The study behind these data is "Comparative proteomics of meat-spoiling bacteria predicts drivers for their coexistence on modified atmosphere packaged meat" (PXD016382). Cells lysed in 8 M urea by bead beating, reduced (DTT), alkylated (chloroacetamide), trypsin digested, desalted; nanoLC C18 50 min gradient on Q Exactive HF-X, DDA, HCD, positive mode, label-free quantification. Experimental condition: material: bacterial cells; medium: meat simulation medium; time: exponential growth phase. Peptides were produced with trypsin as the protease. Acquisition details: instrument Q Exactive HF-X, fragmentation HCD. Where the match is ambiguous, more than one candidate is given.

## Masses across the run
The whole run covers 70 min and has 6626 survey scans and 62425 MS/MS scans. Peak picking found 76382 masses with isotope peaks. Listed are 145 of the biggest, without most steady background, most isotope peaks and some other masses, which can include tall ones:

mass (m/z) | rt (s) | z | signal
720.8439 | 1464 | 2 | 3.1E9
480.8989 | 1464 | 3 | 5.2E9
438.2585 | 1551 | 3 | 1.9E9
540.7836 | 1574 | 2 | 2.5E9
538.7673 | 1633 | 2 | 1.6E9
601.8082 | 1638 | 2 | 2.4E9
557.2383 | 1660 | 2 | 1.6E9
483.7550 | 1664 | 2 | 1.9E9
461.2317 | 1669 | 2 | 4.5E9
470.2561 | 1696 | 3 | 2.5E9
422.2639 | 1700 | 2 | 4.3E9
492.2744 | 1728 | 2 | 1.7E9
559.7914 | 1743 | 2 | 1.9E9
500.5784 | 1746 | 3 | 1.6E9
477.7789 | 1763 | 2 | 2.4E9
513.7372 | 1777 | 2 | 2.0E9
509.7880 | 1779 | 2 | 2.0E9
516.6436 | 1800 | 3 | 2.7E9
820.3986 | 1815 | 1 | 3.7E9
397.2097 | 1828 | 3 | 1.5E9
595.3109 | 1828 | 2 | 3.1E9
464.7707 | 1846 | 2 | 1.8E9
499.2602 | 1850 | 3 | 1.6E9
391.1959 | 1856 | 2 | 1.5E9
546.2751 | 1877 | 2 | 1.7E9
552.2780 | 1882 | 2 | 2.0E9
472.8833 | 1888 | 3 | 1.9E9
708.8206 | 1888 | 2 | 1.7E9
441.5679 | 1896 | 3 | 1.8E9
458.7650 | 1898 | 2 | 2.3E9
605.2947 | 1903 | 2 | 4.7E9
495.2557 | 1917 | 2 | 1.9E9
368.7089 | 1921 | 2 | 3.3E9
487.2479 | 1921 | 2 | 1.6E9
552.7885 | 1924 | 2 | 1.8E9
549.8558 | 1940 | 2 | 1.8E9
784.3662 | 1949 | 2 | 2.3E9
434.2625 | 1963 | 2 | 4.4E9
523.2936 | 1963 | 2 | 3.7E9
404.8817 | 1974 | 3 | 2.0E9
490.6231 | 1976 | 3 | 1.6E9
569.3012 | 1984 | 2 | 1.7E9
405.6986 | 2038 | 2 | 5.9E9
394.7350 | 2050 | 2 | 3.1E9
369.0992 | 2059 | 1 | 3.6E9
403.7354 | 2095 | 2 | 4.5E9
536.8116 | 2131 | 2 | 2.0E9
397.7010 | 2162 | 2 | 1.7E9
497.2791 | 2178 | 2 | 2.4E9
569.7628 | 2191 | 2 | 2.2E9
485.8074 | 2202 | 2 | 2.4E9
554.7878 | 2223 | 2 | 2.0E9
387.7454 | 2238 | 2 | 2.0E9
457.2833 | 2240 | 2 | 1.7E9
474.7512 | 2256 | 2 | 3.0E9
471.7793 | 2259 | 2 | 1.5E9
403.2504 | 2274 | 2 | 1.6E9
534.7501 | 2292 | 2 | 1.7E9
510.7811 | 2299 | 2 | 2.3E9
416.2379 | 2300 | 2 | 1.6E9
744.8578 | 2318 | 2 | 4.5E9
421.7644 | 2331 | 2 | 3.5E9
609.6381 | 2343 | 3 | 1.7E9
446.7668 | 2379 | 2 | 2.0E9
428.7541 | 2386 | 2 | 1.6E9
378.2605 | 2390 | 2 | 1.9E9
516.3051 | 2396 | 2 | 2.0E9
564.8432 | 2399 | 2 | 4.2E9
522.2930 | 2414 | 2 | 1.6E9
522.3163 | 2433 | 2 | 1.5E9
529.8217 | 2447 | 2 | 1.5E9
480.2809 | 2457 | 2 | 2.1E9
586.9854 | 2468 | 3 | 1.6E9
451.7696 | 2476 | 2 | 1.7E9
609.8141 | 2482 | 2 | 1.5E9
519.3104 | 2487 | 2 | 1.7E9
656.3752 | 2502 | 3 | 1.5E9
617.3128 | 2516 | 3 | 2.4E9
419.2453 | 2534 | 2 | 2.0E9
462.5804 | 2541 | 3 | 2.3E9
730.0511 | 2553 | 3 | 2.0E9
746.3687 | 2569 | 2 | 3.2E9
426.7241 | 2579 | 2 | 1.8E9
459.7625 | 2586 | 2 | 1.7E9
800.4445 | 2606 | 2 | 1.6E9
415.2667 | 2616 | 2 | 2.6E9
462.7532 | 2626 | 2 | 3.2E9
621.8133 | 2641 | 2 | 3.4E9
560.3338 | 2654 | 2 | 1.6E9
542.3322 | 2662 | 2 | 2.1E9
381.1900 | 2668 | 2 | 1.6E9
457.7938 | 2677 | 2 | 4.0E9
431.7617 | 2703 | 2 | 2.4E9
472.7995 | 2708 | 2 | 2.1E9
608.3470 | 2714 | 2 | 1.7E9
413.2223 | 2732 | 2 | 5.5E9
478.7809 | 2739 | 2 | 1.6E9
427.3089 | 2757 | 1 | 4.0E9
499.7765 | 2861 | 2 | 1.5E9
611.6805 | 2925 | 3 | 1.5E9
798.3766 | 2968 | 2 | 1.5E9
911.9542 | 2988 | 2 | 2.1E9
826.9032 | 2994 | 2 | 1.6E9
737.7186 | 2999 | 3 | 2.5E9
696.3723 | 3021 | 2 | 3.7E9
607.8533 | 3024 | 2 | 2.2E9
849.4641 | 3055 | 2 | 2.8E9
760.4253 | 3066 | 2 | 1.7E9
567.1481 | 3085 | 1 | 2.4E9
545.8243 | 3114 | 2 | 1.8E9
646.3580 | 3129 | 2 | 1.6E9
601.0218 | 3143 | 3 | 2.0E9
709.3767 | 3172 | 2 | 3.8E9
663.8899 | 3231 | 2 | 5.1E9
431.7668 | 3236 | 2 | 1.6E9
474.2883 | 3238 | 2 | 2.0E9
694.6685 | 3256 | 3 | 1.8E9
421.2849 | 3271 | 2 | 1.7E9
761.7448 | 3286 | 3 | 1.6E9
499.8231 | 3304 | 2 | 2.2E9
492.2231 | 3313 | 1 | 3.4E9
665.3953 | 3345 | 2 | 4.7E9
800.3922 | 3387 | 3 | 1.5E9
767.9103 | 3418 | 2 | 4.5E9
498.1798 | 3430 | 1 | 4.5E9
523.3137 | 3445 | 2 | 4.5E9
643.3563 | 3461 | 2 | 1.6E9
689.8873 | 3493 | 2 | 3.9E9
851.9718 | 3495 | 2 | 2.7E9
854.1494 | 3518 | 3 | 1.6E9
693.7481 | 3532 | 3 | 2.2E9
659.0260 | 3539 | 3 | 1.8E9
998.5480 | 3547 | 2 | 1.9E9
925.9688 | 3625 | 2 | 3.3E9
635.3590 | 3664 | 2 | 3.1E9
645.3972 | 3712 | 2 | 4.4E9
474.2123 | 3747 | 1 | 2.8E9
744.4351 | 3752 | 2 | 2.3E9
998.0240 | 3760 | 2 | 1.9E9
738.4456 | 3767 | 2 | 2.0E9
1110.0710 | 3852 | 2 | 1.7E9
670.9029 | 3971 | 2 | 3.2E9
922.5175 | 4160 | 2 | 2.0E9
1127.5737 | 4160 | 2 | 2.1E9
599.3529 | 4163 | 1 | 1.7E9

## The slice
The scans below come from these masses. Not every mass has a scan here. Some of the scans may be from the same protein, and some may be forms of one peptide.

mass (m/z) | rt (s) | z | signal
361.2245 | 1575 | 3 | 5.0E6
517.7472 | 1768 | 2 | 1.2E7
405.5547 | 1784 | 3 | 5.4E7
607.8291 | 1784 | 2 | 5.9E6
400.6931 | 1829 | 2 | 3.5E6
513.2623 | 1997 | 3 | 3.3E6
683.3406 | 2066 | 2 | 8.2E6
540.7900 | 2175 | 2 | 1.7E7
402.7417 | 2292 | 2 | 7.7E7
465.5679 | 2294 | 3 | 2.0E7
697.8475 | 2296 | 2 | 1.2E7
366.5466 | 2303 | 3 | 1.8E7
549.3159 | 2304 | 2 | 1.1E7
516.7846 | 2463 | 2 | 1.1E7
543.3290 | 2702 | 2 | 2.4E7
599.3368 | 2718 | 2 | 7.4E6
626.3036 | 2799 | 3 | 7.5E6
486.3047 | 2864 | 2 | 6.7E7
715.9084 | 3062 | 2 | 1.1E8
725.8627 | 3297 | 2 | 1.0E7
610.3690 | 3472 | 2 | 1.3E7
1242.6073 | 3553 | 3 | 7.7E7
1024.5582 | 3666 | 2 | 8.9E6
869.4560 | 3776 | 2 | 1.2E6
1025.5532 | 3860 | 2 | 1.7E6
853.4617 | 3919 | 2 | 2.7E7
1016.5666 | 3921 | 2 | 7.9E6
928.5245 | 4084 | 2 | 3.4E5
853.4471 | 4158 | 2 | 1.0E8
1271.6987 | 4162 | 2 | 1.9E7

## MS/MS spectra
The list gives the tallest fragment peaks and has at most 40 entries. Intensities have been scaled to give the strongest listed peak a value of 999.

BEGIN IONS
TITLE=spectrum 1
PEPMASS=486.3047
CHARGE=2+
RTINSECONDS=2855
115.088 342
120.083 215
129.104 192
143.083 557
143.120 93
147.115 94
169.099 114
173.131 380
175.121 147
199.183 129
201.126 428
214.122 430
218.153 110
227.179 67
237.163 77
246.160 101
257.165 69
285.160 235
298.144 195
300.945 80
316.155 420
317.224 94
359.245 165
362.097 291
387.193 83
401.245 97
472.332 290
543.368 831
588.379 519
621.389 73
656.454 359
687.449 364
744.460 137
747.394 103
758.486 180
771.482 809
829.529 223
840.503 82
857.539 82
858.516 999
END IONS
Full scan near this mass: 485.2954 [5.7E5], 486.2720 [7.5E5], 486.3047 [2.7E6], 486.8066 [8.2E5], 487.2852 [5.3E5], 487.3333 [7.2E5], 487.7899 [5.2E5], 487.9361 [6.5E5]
Likeliest peptide: ISDIALIAR, probability 99%
Peaks accounted for:
| m/z | ion |
|---|---|
| 175.121 | y1 |
| 246.160 | y2 |
| 359.245 | y3 |
| 472.332 | y4 |
| 543.368 | y5 |
| 656.454 | y6 |
| 771.482 | y7 |
| 858.516 | y8 |
| 201.126 | b2 |
| 316.155 | b3 |
| 840.503 | y8-H2O |
| 298.144 | b3-H2O |
| 173.131 | a2 |
| 199.183 | LI-CO internal |
| 227.179 | LI internal |
| 387.193 | SDIA internal |

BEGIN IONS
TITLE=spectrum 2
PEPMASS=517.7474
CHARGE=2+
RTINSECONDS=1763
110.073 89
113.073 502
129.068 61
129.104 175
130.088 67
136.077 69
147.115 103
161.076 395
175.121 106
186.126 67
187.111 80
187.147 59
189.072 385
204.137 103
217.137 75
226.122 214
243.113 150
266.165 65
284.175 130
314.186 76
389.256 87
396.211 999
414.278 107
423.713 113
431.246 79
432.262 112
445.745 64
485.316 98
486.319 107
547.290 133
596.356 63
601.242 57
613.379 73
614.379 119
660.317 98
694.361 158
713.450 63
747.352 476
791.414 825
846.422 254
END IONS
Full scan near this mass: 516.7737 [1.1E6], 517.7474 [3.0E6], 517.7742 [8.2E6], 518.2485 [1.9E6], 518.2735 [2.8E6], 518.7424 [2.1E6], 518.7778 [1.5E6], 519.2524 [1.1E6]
Likeliest peptide: GMVSNDFHK, probability 99%
Peaks accounted for:
| m/z | ion |
|---|---|
| 147.115 | y1 |
| 284.175 | y2 |
| 431.246 | y3 |
| 660.317 | y5 |
| 747.352 | y6 |
| 846.422 | y7 |
| 423.713 | y7²⁺ |
| 189.072 | b2 |
| 129.104 | y1-H2O |
| 130.088 | y1-NH3 |
| 266.165 | y2-H2O |
| 161.076 | a2 |
| 110.073 | H immonium |
Probable second peptide in the scan: GSVPFDKER (2+, m/z 517.77): y1 175.121, y3 432.262, y4 547.290, y5 694.361, y6 791.414

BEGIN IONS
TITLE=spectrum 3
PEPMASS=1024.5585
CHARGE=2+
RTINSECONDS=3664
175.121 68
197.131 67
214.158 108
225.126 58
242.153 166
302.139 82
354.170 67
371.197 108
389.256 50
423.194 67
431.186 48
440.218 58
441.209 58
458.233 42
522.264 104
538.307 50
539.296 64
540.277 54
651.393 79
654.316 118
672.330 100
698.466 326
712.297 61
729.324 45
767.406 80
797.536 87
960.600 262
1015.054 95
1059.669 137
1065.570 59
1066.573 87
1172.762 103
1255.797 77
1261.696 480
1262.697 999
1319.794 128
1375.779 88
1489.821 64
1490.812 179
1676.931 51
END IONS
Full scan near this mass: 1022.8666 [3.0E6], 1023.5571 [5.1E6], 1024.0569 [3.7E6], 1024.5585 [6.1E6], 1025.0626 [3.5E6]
Likeliest peptide: NGSNENIM[+15.9949]LVYVPIVLTR, probability 90%
Peaks accounted for:
| m/z | ion |
|---|---|
| 175.121 | y1 |
| 389.256 | y3 |
| 698.466 | y6 |
| 797.536 | y7 |
| 960.600 | y8 |
| 1059.669 | y9 |
| 1172.762 | y10 |
| 1319.794 | y11 |
| 729.324 | b7 |
| 1255.797 | y11-CH4SO |
| 651.393 | y11-H2O²⁺ |
| 712.297 | b7-NH3 |
Probable second peptide in the scan: QLESVDIPVGELDISLYR (2+, m/z 1023.56): b2 242.153, b3 371.197, b4 458.233, y4 538.307, b6 672.330, y9 1065.570, y11 1261.696

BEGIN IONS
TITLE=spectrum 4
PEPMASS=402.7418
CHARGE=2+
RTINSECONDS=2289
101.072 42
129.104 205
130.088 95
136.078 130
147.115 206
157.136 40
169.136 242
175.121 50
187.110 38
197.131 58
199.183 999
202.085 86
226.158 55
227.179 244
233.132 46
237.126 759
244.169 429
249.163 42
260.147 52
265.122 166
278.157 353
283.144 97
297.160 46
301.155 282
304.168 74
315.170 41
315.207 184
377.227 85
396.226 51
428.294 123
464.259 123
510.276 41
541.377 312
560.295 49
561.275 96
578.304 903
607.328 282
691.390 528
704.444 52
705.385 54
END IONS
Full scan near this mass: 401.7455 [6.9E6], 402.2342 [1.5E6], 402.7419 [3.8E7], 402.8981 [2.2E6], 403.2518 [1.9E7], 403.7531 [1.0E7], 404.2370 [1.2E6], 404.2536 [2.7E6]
Likeliest peptide: LLNSVMK, probability 99%
Peaks accounted for:
| m/z | ion |
|---|---|
| 147.115 | y1 |
| 278.157 | y2 |
| 377.227 | y3 |
| 464.259 | y4 |
| 578.304 | y5 |
| 691.390 | y6 |
| 227.179 | b2 |
| 129.104 | y1-H2O |
| 130.088 | y1-NH3 |
| 260.147 | y2-H2O |
| 560.295 | y5-H2O |
| 561.275 | y5-NH3 |
| 199.183 | a2 |
| 187.110 | SV internal |
| 202.085 | NS internal |
| 283.144 | NSV-H2O internal |
| 297.160 | LNS-H2O internal |
| 301.155 | NSV internal |
| 315.170 | LNS internal |
Probable second peptide in the scan: TYIIAPK (2+, m/z 403.25): y2 244.169, b2 265.122, y3 315.207, y4 428.294, y5 541.377, y6 704.444

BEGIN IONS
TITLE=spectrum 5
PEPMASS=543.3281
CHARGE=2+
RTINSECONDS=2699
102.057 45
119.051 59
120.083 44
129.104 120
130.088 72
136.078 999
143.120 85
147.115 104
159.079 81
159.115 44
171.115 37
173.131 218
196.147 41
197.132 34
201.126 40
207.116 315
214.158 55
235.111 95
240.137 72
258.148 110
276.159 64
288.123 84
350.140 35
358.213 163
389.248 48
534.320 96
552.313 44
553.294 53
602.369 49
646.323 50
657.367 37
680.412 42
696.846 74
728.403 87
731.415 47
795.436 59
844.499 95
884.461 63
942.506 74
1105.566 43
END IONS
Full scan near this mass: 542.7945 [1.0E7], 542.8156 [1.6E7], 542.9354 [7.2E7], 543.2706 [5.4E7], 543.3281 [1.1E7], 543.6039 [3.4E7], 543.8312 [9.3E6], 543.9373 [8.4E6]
Likeliest peptide: QILENVTLR, probability 90%
Peaks accounted for:
| m/z | ion |
|---|---|
| 389.248 | y3 |
| 602.369 | y5 |
| 731.415 | y6 |
| 844.499 | y7 |
| 214.158 | a2 |
| 534.320 | parent-H2O²⁺ |
| 102.057 | E immonium |

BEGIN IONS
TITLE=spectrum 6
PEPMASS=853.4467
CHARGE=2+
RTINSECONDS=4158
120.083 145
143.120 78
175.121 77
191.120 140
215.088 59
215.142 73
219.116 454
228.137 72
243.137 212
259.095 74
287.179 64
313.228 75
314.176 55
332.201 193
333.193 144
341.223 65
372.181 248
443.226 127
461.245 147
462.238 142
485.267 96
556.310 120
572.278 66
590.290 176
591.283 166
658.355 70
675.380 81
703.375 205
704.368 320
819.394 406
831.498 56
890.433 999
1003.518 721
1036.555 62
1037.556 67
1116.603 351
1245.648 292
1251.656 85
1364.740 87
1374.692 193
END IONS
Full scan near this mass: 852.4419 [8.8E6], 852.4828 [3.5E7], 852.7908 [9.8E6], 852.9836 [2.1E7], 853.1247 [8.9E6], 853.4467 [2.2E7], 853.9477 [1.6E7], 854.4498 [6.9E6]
Likeliest peptide: FALEELIADLEEGTR, probability 99%
Peaks accounted for:
| m/z | ion |
|---|---|
| 175.121 | y1 |
| 333.193 | y3 |
| 462.238 | y4 |
| 591.283 | y5 |
| 704.368 | y6 |
| 819.394 | y7 |
| 890.433 | y8 |
| 1003.518 | y9 |
| 1116.603 | y10 |
| 1245.648 | y11 |
| 1374.692 | y12 |
| 219.116 | b2 |
| 332.201 | b3 |
| 461.245 | b4 |
| 590.290 | b5 |
| 703.375 | b6 |
| 572.278 | b5-H2O |
| 191.120 | a2 |
| 675.380 | a6 |
| 215.142 | LE-CO internal |
| 243.137 | LE internal |
| 259.095 | EE internal |
| 314.176 | ALE internal |
| 372.181 | LEE internal |
| 485.267 | LEEL internal |
| 120.083 | F immonium |

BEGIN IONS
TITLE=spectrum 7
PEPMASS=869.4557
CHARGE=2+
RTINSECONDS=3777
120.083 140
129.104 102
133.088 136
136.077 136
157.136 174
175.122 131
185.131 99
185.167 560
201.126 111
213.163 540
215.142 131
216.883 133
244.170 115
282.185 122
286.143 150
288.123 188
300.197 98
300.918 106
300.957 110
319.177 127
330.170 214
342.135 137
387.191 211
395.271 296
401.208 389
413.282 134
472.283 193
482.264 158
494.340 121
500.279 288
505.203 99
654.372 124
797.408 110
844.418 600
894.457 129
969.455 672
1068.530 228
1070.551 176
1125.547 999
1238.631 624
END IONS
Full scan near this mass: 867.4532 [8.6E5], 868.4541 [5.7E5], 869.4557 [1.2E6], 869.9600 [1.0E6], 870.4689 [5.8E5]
Likeliest peptide: LTDAVLGVGDW[+31.9898]LFSGR, probability 85% or other, probability 15%
Peaks accounted for:
| m/z | ion |
|---|---|
| 175.122 | y1 |
| 319.177 | y3 |
| 797.408 | y6 |
| 969.455 | y8 |
| 1068.530 | y9 |
| 1125.547 | y10 |
| 1238.631 | y11 |
| 215.142 | b2 |
| 330.170 | b3 |
| 401.208 | b4 |
| 500.279 | b5 |
| 482.264 | b5-H2O |
| 472.283 | a5 |
| 185.167 | VL-CO internal |
| 213.163 | VL internal |
| 286.143 | DAV internal |
| 288.123 | TDA internal |
| 387.191 | TDAV internal |
| 120.083 | F immonium |

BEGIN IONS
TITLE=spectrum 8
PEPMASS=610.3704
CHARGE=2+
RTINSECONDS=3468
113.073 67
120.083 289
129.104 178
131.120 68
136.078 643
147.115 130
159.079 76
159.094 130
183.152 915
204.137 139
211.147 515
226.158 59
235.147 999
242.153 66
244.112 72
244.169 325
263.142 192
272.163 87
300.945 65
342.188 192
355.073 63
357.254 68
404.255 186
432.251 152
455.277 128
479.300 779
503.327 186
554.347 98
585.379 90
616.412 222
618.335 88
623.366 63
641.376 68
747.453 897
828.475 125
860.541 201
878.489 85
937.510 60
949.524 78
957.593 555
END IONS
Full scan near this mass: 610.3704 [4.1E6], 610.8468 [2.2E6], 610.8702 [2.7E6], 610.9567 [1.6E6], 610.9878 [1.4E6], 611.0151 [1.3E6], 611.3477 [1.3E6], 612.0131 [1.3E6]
Likeliest peptide: YVPIMIVSIGK, probability 99%
Peaks accounted for:
| m/z | ion |
|---|---|
| 147.115 | y1 |
| 204.137 | y2 |
| 404.255 | y4 |
| 503.327 | y5 |
| 616.412 | y6 |
| 747.453 | y7 |
| 860.541 | y8 |
| 957.593 | y9 |
| 479.300 | y9²⁺ |
| 263.142 | b2 |
| 129.104 | y1-H2O |
| 342.188 | b3-H2O |
| 235.147 | a2 |
| 183.152 | PI-CO internal |
| 211.147 | PI internal |
| 455.277 | PIMI internal |
| 554.347 | PIMIV internal |
| 641.376 | PIMIVS internal |
| 136.078 | Y immonium |

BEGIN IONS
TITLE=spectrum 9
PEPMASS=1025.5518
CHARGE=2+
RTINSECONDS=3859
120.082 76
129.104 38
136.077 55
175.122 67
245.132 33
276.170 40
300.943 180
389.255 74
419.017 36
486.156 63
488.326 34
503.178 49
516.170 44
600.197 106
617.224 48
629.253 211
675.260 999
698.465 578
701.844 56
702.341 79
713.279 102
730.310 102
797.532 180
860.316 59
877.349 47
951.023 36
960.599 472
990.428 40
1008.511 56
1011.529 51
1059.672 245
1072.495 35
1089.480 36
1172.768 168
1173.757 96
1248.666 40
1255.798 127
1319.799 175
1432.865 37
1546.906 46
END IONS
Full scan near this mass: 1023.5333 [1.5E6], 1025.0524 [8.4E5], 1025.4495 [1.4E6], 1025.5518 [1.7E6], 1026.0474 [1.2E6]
Likeliest peptide: N[+0.9840]GSNENIM[+15.9949]LVYVPIVLTR isolated at M+1, probability 75% or NGSN[+0.9840]ENIM[+15.9949]LVYVPIVLTR isolated at M+1, probability 15%
Peaks accounted for (first sequence):
| m/z | ion |
|---|---|
| 175.122 | y1 |
| 276.170 | y2 |
| 389.255 | y3 |
| 488.326 | y4 |
| 698.465 | y6 |
| 797.532 | y7 |
| 960.599 | y8 |
| 1059.672 | y9 |
| 1172.768 | y10 |
| 1319.799 | y11 |
| 1432.865 | y12 |
| 1546.906 | y13 |
| 503.178 | b5 |
| 617.224 | b6 |
| 730.310 | b7 |
| 877.349 | b8 |
| 990.428 | b9 |
| 1255.798 | y11-CH4SO |
| 486.156 | b5-NH3 |
| 600.197 | b6-NH3 |
| 713.279 | b7-NH3 |
| 860.316 | b8-NH3 |
| 136.077 | Y immonium |

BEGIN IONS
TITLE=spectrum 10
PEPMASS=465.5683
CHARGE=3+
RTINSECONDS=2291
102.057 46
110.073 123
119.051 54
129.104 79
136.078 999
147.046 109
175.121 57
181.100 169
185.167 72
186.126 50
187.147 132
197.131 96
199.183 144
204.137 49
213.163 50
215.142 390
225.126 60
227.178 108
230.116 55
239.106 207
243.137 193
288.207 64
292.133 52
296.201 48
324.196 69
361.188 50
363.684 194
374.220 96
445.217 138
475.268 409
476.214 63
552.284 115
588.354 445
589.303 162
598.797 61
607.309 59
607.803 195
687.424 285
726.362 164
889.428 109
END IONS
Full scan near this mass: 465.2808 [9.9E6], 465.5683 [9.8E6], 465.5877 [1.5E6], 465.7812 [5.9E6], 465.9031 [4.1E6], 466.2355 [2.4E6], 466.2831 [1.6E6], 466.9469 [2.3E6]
Likeliest peptide: YQTLYHLDRGE, probability 99%
Peaks accounted for:
| m/z | ion |
|---|---|
| 361.188 | y3 |
| 181.100 | y3²⁺ |
| 476.214 | y4 |
| 589.303 | y5 |
| 726.362 | y6 |
| 363.684 | y6²⁺ |
| 889.428 | y7 |
| 445.217 | y7²⁺ |
| 552.284 | y9²⁺ |
| 292.133 | b2 |
| 607.309 | y10-H2O²⁺ |
| 607.803 | y10-NH3²⁺ |
| 187.147 | TL-CO internal |
| 197.131 | TL-H2O internal |
| 215.142 | TL internal |
| 230.116 | QT internal |
| 102.057 | E immonium |
| 110.073 | H immonium |
| 136.078 | Y immonium |

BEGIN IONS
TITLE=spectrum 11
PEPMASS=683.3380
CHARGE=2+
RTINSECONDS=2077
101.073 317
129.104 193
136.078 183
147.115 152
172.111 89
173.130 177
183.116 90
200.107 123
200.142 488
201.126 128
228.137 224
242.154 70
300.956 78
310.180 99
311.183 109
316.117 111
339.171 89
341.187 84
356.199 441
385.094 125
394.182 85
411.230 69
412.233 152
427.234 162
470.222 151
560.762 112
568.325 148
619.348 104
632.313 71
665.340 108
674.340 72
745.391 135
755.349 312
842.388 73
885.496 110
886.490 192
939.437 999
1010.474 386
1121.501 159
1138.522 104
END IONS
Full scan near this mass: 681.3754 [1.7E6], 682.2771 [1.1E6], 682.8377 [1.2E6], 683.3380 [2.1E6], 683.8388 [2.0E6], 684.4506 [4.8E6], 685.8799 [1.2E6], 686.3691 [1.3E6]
Likeliest peptide: NLQAPSPTYC[+57.0215]SK, probability 99%
Peaks accounted for:
| m/z | ion |
|---|---|
| 147.115 | y1 |
| 394.182 | y3 |
| 755.349 | y6 |
| 842.388 | y7 |
| 939.437 | y8 |
| 470.222 | y8²⁺ |
| 1010.474 | y9 |
| 228.137 | b2 |
| 356.199 | b3 |
| 427.234 | b4 |
| 129.104 | y1-H2O |
| 1121.501 | y10-NH3 |
| 560.762 | y10-H2O²⁺ |
| 339.171 | b3-NH3 |
| 200.142 | a2 |
| 172.111 | QA-CO internal |
| 200.107 | QA internal |
| 242.154 | LQ internal |
| 101.073 | Q immonium |
| 136.078 | Y immonium |

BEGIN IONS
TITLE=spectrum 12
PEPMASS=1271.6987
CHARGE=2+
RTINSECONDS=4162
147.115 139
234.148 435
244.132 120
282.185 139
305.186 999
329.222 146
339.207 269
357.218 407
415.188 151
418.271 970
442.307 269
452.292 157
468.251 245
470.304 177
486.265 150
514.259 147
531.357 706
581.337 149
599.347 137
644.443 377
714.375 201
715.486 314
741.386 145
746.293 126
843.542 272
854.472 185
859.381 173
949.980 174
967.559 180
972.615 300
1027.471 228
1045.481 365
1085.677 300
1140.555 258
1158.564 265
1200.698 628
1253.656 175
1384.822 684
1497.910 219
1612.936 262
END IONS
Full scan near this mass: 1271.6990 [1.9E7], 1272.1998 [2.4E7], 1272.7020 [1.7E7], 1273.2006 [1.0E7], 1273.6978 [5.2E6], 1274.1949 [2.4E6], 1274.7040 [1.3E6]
Likeliest peptide: LSVGLEDSEDLIADLEQALLLASK, probability 99%
Peaks accounted for:
| m/z | ion |
|---|---|
| 147.115 | y1 |
| 234.148 | y2 |
| 305.186 | y3 |
| 418.271 | y4 |
| 531.357 | y5 |
| 644.443 | y6 |
| 715.486 | y7 |
| 843.542 | y8 |
| 1085.677 | y10 |
| 1200.698 | y11 |
| 1384.822 | y13 |
| 1497.910 | y14 |
| 1612.936 | y15 |
| 357.218 | b4 |
| 470.304 | b5 |
| 599.347 | b6 |
| 714.375 | b7 |
| 1045.481 | b10 |
| 1158.564 | b11 |
| 282.185 | b3-H2O |
| 339.207 | b4-H2O |
| 452.292 | b5-H2O |
| 581.337 | b6-H2O |
| 1027.471 | b10-H2O |
| 1140.555 | b11-H2O |
| 329.222 | a4 |
| 442.307 | a5 |
| 244.132 | SVG internal |
| 415.188 | GLED internal |

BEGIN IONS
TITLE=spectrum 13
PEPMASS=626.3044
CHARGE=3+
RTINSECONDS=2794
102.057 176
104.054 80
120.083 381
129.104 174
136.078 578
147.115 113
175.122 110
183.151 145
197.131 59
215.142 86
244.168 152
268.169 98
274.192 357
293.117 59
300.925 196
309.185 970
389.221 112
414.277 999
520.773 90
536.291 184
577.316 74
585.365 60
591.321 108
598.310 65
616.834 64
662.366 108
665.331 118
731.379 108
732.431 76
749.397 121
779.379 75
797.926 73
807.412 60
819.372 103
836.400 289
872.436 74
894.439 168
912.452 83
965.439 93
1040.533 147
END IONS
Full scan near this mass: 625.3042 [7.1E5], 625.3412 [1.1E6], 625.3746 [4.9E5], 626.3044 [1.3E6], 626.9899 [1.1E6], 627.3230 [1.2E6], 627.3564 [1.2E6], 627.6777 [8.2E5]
Likeliest peptide: KSDFIASYEGNEFDVR, probability 99%
Peaks accounted for:
| m/z | ion |
|---|---|
| 175.122 | y1 |
| 274.192 | y2 |
| 389.221 | y3 |
| 536.291 | y4 |
| 665.331 | y5 |
| 779.379 | y6 |
| 836.400 | y7 |
| 965.439 | y8 |
| 591.321 | b5 |
| 662.366 | b6 |
| 749.397 | b7 |
| 912.452 | b8 |
| 819.372 | y7-NH3 |
| 731.379 | b7-H2O |
| 894.439 | b8-H2O |
| 293.117 | YE internal |
| 102.057 | E immonium |
| 120.083 | F immonium |
| 136.078 | Y immonium |

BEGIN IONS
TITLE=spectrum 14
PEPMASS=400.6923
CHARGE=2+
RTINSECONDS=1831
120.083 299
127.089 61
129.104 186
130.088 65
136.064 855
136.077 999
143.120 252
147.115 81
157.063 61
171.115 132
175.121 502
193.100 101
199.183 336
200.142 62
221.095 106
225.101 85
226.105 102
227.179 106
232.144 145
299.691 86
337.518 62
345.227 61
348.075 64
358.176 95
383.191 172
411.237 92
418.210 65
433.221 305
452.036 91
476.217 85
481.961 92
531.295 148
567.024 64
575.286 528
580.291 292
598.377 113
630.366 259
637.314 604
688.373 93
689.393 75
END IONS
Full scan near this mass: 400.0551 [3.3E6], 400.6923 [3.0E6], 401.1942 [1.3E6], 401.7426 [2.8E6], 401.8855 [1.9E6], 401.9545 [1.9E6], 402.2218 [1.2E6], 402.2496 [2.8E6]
Likeliest peptide: YGFGNSR, probability 98%
Peaks accounted for:
| m/z | ion |
|---|---|
| 175.121 | y1 |
| 433.221 | y4 |
| 580.291 | y5 |
| 637.314 | y6 |
| 221.095 | b2 |
| 193.100 | a2 |
| 120.083 | F immonium |
| 136.077 | Y immonium |

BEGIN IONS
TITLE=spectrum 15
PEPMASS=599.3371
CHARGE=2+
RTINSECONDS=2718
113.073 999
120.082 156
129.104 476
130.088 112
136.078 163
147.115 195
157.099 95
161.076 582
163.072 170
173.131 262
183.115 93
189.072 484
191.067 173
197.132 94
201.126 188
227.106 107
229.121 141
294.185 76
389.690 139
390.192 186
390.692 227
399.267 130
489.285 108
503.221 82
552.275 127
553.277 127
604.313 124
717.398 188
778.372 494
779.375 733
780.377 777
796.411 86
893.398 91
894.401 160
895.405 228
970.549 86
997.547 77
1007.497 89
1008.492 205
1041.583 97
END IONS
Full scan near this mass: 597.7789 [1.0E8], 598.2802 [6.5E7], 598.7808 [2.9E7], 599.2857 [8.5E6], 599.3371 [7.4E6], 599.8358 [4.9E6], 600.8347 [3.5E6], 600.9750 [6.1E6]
Likeliest peptide: SLEKDAIFFK, probability 90%
Peaks accounted for:
| m/z | ion |
|---|---|
| 147.115 | y1 |
| 294.185 | y2 |
| 997.547 | y8 |
| 201.126 | b2 |
| 130.088 | y1-NH3 |
| 183.115 | b2-H2O |
| 173.131 | a2 |
| 120.082 | F immonium |

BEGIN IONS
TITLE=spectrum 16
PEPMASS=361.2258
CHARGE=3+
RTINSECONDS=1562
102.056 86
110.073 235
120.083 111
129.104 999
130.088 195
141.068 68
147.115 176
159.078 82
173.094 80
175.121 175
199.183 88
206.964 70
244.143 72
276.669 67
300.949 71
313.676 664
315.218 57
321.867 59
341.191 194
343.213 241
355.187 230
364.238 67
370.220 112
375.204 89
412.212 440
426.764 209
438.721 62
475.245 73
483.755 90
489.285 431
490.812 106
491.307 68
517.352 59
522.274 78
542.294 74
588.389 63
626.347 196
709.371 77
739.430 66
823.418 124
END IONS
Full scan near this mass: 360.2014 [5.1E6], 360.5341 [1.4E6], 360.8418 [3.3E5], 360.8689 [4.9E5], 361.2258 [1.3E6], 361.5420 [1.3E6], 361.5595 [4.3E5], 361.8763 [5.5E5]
Likeliest peptide: TKLIHGGISR, probability 99%
Peaks accounted for:
| m/z | ion |
|---|---|
| 175.121 | y1 |
| 489.285 | y5 |
| 626.347 | y6 |
| 313.676 | y6²⁺ |
| 739.430 | y7 |
| 370.220 | y7²⁺ |
| 426.764 | y8²⁺ |
| 490.812 | y9²⁺ |
| 244.143 | y2-H2O |
| 364.238 | LIH internal |
| 110.073 | H immonium |

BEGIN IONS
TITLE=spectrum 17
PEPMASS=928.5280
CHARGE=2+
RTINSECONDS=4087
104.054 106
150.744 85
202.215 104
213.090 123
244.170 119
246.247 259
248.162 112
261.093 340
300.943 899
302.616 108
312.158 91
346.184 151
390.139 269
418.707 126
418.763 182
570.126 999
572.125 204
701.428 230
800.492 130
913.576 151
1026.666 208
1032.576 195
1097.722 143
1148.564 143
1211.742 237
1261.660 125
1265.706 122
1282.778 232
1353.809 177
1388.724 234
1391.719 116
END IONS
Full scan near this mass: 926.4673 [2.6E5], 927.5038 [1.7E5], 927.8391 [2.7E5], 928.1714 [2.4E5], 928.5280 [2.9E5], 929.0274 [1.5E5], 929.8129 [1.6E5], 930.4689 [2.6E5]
Likeliest peptide: MEELAANALLVAQLLEK, probability 99%
Peaks accounted for:
| m/z | ion |
|---|---|
| 701.428 | y6 |
| 800.492 | y7 |
| 913.576 | y8 |
| 1026.666 | y9 |
| 1211.742 | y11 |
| 1282.778 | y12 |
| 1353.809 | y13 |
| 261.093 | b2 |
| 390.139 | b3 |
| 104.054 | M immonium |

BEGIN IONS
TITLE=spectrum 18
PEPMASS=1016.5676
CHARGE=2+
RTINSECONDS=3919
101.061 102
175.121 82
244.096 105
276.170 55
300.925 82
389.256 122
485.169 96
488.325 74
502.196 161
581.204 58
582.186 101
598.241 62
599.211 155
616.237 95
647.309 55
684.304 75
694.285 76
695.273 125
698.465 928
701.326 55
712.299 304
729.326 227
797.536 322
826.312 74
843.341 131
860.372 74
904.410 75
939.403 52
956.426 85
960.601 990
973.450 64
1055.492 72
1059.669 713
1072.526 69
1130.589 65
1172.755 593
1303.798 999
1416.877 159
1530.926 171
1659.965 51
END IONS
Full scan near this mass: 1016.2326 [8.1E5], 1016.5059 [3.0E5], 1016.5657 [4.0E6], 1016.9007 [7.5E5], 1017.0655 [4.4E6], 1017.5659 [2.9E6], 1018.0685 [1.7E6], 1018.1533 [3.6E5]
Against scan 3, the neutral mass is about 15.98 Da lighter. Shared peaks include scan 3's b7, y1, y3, y6, y7, y8, y9 and y10. Shifted by that mass: scan 3's y11 to 1303.798.
Likeliest peptide: NGSNENIMLVYVPIVLTR, probability 99%
Peaks accounted for:
| m/z | ion |
|---|---|
| 175.121 | y1 |
| 276.170 | y2 |
| 389.256 | y3 |
| 488.325 | y4 |
| 698.465 | y6 |
| 797.536 | y7 |
| 960.601 | y8 |
| 1059.669 | y9 |
| 1172.755 | y10 |
| 1303.798 | y11 |
| 1416.877 | y12 |
| 1530.926 | y13 |
| 1659.965 | y14 |
| 502.196 | b5 |
| 616.237 | b6 |
| 729.326 | b7 |
| 860.372 | b8 |
| 973.450 | b9 |
| 1072.526 | b10 |
| 485.169 | b5-NH3 |
| 599.211 | b6-NH3 |
| 712.299 | b7-NH3 |
| 843.341 | b8-NH3 |
| 956.426 | b9-NH3 |
| 1055.492 | b10-NH3 |
| 701.326 | a7 |
| 244.096 | NE internal |

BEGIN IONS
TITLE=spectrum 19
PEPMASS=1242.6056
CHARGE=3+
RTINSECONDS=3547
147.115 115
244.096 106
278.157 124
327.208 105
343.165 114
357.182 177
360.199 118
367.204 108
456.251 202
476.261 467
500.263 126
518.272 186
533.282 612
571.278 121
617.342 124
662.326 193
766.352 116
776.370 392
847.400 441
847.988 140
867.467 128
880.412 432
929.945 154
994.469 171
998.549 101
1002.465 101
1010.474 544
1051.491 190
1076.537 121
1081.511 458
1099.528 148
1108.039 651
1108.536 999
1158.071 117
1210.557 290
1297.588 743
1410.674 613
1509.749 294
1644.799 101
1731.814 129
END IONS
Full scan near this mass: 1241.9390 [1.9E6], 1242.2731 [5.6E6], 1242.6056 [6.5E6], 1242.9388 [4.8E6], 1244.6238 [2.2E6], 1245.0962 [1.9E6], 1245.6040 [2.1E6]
Likeliest peptide: no peptide assigned

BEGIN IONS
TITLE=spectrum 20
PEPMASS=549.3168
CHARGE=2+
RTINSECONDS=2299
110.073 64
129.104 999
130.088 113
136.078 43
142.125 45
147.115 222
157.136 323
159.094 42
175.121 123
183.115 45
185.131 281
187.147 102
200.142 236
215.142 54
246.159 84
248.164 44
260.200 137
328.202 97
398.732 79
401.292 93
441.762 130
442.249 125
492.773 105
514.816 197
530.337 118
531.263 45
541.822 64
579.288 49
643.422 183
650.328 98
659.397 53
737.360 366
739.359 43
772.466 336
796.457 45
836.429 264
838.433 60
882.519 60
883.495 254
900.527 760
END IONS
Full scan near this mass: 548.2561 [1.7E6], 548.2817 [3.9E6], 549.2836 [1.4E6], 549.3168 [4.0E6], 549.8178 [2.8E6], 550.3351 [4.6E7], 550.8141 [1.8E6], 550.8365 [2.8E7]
Likeliest peptide: LTSHNWVLK, probability 99%
Peaks accounted for:
| m/z | ion |
|---|---|
| 147.115 | y1 |
| 260.200 | y2 |
| 659.397 | y5 |
| 796.457 | y6 |
| 398.732 | y6²⁺ |
| 883.495 | y7 |
| 442.249 | y7²⁺ |
| 492.773 | y8²⁺ |
| 215.142 | b2 |
| 739.359 | b6 |
| 838.433 | b7 |
| 129.104 | y1-H2O |
| 130.088 | y1-NH3 |
| 187.147 | a2 |
| 110.073 | H immonium |
| 159.094 | W immonium |

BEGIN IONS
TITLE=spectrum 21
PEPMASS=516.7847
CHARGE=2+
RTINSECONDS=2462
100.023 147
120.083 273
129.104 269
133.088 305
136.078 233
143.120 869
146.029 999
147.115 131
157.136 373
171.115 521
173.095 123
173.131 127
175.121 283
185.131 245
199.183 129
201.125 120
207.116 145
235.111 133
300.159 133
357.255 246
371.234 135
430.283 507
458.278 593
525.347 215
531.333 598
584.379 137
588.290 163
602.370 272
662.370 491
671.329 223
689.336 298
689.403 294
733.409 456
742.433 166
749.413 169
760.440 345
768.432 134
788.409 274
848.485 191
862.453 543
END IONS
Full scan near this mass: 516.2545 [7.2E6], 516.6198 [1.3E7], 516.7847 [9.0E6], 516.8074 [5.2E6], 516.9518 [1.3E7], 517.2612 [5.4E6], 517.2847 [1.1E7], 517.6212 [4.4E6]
Likeliest peptide: AVEAGFPSVR, probability 99%
Peaks accounted for:
| m/z | ion |
|---|---|
| 175.121 | y1 |
| 458.278 | y4 |
| 662.370 | y6 |
| 733.409 | y7 |
| 862.453 | y8 |
| 171.115 | b2 |
| 300.159 | b3 |
| 143.120 | a2 |
| 120.083 | F immonium |

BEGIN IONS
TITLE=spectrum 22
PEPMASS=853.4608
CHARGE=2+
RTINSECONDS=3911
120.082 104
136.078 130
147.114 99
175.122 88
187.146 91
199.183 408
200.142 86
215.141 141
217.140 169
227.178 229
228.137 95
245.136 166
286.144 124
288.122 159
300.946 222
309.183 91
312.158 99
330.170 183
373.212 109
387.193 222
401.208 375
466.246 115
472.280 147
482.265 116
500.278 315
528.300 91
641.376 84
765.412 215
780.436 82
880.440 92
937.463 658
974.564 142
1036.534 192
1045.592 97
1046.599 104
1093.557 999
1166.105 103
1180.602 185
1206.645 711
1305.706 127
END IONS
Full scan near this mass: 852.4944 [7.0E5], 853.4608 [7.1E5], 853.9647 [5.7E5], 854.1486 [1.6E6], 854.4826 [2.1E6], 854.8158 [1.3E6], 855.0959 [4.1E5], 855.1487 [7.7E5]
Relative to scan 7, the neutral mass is about 31.99 Da lighter. Recurring here: that scan's b2, b3, b4, b5 and y1. Moved by the same mass: that scan's y6 to 765.412, y8 to 937.463, y9 to 1036.534, y10 to 1093.557, y11 to 1206.645.
Likeliest peptide: LTDAVLGVGDWLFSGR, probability 99%
Peaks accounted for:
| m/z | ion |
|---|---|
| 175.122 | y1 |
| 466.246 | y4 |
| 765.412 | y6 |
| 880.440 | y7 |
| 937.463 | y8 |
| 1036.534 | y9 |
| 1093.557 | y10 |
| 1206.645 | y11 |
| 1305.706 | y12 |
| 215.141 | b2 |
| 330.170 | b3 |
| 401.208 | b4 |
| 500.278 | b5 |
| 312.158 | b3-H2O |
| 482.265 | b5-H2O |
| 187.146 | a2 |
| 373.212 | a4 |
| 472.280 | a5 |
| 286.144 | DAV internal |
| 288.122 | TDA internal |
| 387.193 | TDAV internal |
| 120.082 | F immonium |

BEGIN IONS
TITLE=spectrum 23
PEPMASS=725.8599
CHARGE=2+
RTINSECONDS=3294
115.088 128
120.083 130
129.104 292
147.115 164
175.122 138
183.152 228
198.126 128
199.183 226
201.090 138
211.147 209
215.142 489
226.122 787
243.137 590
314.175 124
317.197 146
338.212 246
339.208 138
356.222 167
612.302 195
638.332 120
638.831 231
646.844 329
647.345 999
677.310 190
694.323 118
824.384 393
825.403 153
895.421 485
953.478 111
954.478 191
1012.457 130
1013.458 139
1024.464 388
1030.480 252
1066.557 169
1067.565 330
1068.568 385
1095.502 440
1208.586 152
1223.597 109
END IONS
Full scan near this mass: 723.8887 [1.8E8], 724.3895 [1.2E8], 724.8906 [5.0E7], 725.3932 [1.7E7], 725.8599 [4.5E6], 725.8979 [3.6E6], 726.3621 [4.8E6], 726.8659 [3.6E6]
Likeliest peptide: ELLAEAFNMDAAR, probability 90%
Peaks accounted for:
| m/z | ion |
|---|---|
| 175.122 | y1 |
| 317.197 | y3 |
| 677.310 | y6 |
| 824.384 | y7 |
| 895.421 | y8 |
| 1024.464 | y9 |
| 1095.502 | y10 |
| 1208.586 | y11 |
| 243.137 | b2 |
| 356.222 | b3 |
| 338.212 | b3-H2O |
| 215.142 | a2 |
| 314.175 | LAE internal |
| 120.083 | F immonium |

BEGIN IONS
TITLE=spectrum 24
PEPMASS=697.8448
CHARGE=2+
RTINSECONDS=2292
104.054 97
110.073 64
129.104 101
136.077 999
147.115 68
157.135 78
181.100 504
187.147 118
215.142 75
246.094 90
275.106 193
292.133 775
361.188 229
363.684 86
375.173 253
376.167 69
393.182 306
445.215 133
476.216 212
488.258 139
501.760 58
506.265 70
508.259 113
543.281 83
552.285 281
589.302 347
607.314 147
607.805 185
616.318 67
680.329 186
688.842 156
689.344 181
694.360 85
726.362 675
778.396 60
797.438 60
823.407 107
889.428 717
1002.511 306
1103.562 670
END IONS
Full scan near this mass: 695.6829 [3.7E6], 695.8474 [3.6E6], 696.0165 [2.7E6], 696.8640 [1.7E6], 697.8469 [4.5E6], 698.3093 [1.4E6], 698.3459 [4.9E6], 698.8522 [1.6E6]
Same neutral mass as scan 10, in a different charge state and at about the same time. Recurring here: scan 10's y3, y4, y5, y6, y6²⁺, y7, y7²⁺ and y9²⁺.
Likeliest peptide: YQTLYHLDRGE, probability 90%
Peaks accounted for:
| m/z | ion |
|---|---|
| 361.188 | y3 |
| 476.216 | y4 |
| 589.302 | y5 |
| 726.362 | y6 |
| 363.684 | y6²⁺ |
| 889.428 | y7 |
| 445.215 | y7²⁺ |
| 1002.511 | y8 |
| 501.760 | y8²⁺ |
| 1103.562 | y9 |
| 552.285 | y9²⁺ |
| 616.318 | y10²⁺ |
| 292.133 | b2 |
| 393.182 | b3 |
| 506.265 | b4 |
| 543.281 | y9-H2O²⁺ |
| 607.314 | y10-H2O²⁺ |
| 607.805 | y10-NH3²⁺ |
| 275.106 | b2-NH3 |
| 375.173 | b3-H2O |
| 488.258 | b4-H2O |
| 688.842 | parent-H2O²⁺ |
| 187.147 | TL-CO internal |
| 215.142 | TL internal |
| 110.073 | H immonium |
| 136.077 | Y immonium |
| 689.344 | parent-H2O²⁺ M+1 |

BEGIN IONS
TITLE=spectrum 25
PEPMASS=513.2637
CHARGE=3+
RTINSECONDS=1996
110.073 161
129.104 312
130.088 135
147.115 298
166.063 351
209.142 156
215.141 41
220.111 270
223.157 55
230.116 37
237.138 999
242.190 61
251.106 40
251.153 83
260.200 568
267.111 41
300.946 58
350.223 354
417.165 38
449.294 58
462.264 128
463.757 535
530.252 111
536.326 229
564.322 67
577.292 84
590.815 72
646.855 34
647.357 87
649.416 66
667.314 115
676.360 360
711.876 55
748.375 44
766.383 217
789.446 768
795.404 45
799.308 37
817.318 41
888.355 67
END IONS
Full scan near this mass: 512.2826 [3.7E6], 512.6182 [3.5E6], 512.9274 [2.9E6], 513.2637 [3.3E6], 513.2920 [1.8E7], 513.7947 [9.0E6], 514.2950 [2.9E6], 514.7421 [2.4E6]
Likeliest peptide: EHGYDTNAIGGFKK isolated at M+1, probability 85% or other, probability 15%
Peaks accounted for:
| m/z | ion |
|---|---|
| 147.115 | y1 |
| 536.326 | y5 |
| 267.111 | b2 |
| 817.318 | b7 |
| 888.355 | b8 |
| 129.104 | y1-H2O |
| 130.088 | y1-NH3 |
| 799.308 | b7-H2O |
| 110.073 | H immonium |

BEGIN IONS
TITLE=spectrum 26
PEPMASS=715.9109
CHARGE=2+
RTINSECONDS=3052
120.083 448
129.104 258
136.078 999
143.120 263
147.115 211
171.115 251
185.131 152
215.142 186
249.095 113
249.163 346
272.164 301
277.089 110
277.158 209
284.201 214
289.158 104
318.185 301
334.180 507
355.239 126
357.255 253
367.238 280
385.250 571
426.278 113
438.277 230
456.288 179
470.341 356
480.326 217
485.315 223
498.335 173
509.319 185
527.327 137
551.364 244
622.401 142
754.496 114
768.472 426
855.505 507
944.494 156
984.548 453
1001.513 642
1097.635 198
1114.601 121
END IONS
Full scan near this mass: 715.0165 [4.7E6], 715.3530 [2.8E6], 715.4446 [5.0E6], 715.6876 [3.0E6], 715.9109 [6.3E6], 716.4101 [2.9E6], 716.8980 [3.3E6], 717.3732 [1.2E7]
Likeliest peptide: AVYLESPSNPLLK, probability 99%
Peaks accounted for:
| m/z | ion |
|---|---|
| 147.115 | y1 |
| 470.341 | y4 |
| 768.472 | y7 |
| 855.505 | y8 |
| 984.548 | y9 |
| 1097.635 | y10 |
| 171.115 | b2 |
| 334.180 | b3 |
| 129.104 | y1-H2O |
| 143.120 | a2 |
| 438.277 | NPLL internal |
| 136.078 | Y immonium |
Probable second peptide in the scan: LGFIGGQEGEVIGR (2+, m/z 716.39): b3 318.185, y9 944.494, y10 1001.513, y11 1114.601

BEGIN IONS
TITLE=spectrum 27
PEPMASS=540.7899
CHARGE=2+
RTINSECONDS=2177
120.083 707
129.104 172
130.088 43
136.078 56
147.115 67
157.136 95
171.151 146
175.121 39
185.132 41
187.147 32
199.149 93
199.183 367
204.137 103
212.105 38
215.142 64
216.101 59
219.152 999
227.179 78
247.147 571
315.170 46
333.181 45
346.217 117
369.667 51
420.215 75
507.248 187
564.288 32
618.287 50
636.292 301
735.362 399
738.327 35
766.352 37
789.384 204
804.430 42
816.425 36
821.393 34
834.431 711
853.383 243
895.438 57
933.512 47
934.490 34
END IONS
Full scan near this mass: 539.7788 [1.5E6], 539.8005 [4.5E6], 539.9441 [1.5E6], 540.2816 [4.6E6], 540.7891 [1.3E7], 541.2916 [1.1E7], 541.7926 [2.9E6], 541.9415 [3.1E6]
Likeliest peptide: FVVVESSEGK, probability 99%
Peaks accounted for:
| m/z | ion |
|---|---|
| 147.115 | y1 |
| 204.137 | y2 |
| 333.181 | y3 |
| 420.215 | y4 |
| 507.248 | y5 |
| 636.292 | y6 |
| 735.362 | y7 |
| 834.431 | y8 |
| 247.147 | b2 |
| 346.217 | b3 |
| 129.104 | y1-H2O |
| 130.088 | y1-NH3 |
| 315.170 | y3-H2O |
| 618.287 | y6-H2O |
| 816.425 | y8-H2O |
| 219.152 | a2 |
| 120.083 | F immonium |

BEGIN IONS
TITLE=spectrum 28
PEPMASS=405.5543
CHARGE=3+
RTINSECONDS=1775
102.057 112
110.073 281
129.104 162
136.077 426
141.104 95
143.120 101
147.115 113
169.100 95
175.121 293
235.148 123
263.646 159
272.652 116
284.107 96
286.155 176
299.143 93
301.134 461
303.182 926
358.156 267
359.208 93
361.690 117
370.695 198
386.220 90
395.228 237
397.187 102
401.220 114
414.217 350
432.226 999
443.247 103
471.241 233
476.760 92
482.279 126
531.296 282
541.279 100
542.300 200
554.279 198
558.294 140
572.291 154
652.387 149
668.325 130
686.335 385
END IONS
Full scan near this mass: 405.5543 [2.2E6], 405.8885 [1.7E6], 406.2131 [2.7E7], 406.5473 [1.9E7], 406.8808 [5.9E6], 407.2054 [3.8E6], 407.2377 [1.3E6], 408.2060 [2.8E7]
Likeliest peptide: VYYHGLPTHK, probability 99%
Peaks accounted for:
| m/z | ion |
|---|---|
| 147.115 | y1 |
| 482.279 | y4 |
| 652.387 | y6 |
| 395.228 | y7²⁺ |
| 476.760 | y8²⁺ |
| 558.294 | y9²⁺ |
| 129.104 | y1-H2O |
| 386.220 | y7-H2O²⁺ |
| 235.148 | a2 |
| 358.156 | YHG internal |
| 471.241 | YHGL internal |
| 110.073 | H immonium |
| 136.077 | Y immonium |

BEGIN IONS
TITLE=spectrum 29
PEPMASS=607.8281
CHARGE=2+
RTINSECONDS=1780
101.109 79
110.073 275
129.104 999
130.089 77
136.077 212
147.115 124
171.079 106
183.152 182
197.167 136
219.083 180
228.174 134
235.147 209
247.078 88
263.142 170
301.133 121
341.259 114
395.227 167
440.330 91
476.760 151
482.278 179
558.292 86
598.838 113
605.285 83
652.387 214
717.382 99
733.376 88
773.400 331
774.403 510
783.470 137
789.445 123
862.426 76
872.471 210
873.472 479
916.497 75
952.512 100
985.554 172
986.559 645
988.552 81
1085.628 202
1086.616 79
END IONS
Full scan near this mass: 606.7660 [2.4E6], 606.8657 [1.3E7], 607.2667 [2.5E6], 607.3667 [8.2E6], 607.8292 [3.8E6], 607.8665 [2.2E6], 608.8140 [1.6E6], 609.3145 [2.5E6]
Same neutral mass as scan 28, in a different charge state and at about the same time. Recurring here: scan 28's y1, y4, y6, y7²⁺, y8²⁺ and y9²⁺.
Likeliest peptide: VYYHGLPTHK, probability 99%
Peaks accounted for:
| m/z | ion |
|---|---|
| 147.115 | y1 |
| 482.278 | y4 |
| 652.387 | y6 |
| 789.445 | y7 |
| 395.227 | y7²⁺ |
| 952.512 | y8 |
| 476.760 | y8²⁺ |
| 558.292 | y9²⁺ |
| 263.142 | b2 |
| 733.376 | b6 |
| 129.104 | y1-H2O |
| 130.089 | y1-NH3 |
| 235.147 | a2 |
| 101.109 | K immonium |
| 110.073 | H immonium |
| 136.077 | Y immonium |

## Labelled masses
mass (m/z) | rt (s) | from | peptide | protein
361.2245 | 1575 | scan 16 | TKLIHGGISR | Cystathionine beta-lyase (A0AAW9K6J7)
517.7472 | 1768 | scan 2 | GMVSNDFHK | Nitroreductase family protein (A0AAW9K0M6)
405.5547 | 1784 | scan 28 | VYYHGLPTHK | Cystathionine beta-lyase (A0AAW9K6J7)
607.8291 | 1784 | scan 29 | VYYHGLPTHK | Cystathionine beta-lyase (A0AAW9K6J7)
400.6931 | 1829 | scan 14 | YGFGNSR | NlpC/P60 domain-containing protein (A0AAW9JQH1)
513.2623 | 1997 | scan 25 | EHGYDTNAIGGFKK isolated at M+1 | Nitroreductase family protein (A0AAW9K0M6)
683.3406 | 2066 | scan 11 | NLQAPSPTYC[+57.0215]SK | NlpC/P60 domain-containing protein (A0AAW9JQH1)
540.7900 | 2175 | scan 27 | FVVVESSEGK | Nitroreductase family protein (A0AAW9K0M6)
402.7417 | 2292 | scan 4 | LLNSVMK | Cystathionine beta-lyase (A0AAW9K6J7)
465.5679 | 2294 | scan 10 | YQTLYHLDRGE | cydC
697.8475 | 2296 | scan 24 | YQTLYHLDRGE | cydC
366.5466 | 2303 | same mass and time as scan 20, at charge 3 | LTSHNWVLK | cydC
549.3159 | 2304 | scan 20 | LTSHNWVLK | cydC
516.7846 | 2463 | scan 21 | AVEAGFPSVR | Nitroreductase family protein (A0AAW9K0M6)
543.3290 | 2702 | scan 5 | QILENVTLR | cydC
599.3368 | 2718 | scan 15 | SLEKDAIFFK | cydC
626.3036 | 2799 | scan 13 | KSDFIASYEGNEFDVR | cydC
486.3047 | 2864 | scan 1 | ISDIALIAR | Cystathionine beta-lyase (A0AAW9K6J7)
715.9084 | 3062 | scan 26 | AVYLESPSNPLLK | Cystathionine beta-lyase (A0AAW9K6J7)
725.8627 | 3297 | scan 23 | ELLAEAFNMDAAR | Nitroreductase family protein (A0AAW9K0M6)
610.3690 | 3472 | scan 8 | YVPIMIVSIGK | Nitroreductase family protein (A0AAW9K0M6)
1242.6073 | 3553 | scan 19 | unlabelled | -
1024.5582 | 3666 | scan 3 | NGSNENIM[+15.9949]LVYVPIVLTR | cydC
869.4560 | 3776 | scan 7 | LTDAVLGVGDW[+31.9898]LFSGR | cydC
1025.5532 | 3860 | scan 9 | N[+0.9840]GSNENIM[+15.9949]LVYVPIVLTR isolated at M+1 (uncertain) | cydC
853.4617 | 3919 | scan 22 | LTDAVLGVGDWLFSGR | cydC
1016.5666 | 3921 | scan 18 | NGSNENIMLVYVPIVLTR | cydC
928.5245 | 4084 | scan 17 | MEELAANALLVAQLLEK | Cystathionine beta-lyase (A0AAW9K6J7)
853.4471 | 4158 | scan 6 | FALEELIADLEEGTR | Cystathionine beta-lyase (A0AAW9K6J7)
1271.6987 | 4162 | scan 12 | LSVGLEDSEDLIADLEQALLLASK | Cystathionine beta-lyase (A0AAW9K6J7)

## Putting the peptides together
- Scans 1, 4, 6, 12, 16, 17, 26, 28 and 29: 8 peptides of Cystathionine beta-lyase (RAK27_14275, A0AAW9K6J7). These scans cover residues 5-14, 53-67, 104-110, 137-158, 249-265, 272-281 and 358-381 of its 381 residues.
- Scans 2, 8, 21, 23, 25 and 27: 6 peptides of Nitroreductase family protein (RAK27_01515, A0AAW9K0M6). These scans cover residues 2-10, 53-62 and 153-200 of its 210 residues.
- Scans 3, 5, 7, 9, 10, 13, 15, 18, 20, 22 and 24: 7 peptides of Thiol reductant ABC exporter subunit CydC (cydC, A0AAW9JLA8). These scans cover residues 67-84, 99-107, 119-128, 220-251, 377-385 and 590-600 of its 600 residues.
- Scans 11 and 14: 2 peptides of NlpC/P60 domain-containing protein (RAK27_02750, A0AAW9JQH1). These scans cover residues 153-159 and 207-218 of its 263 residues.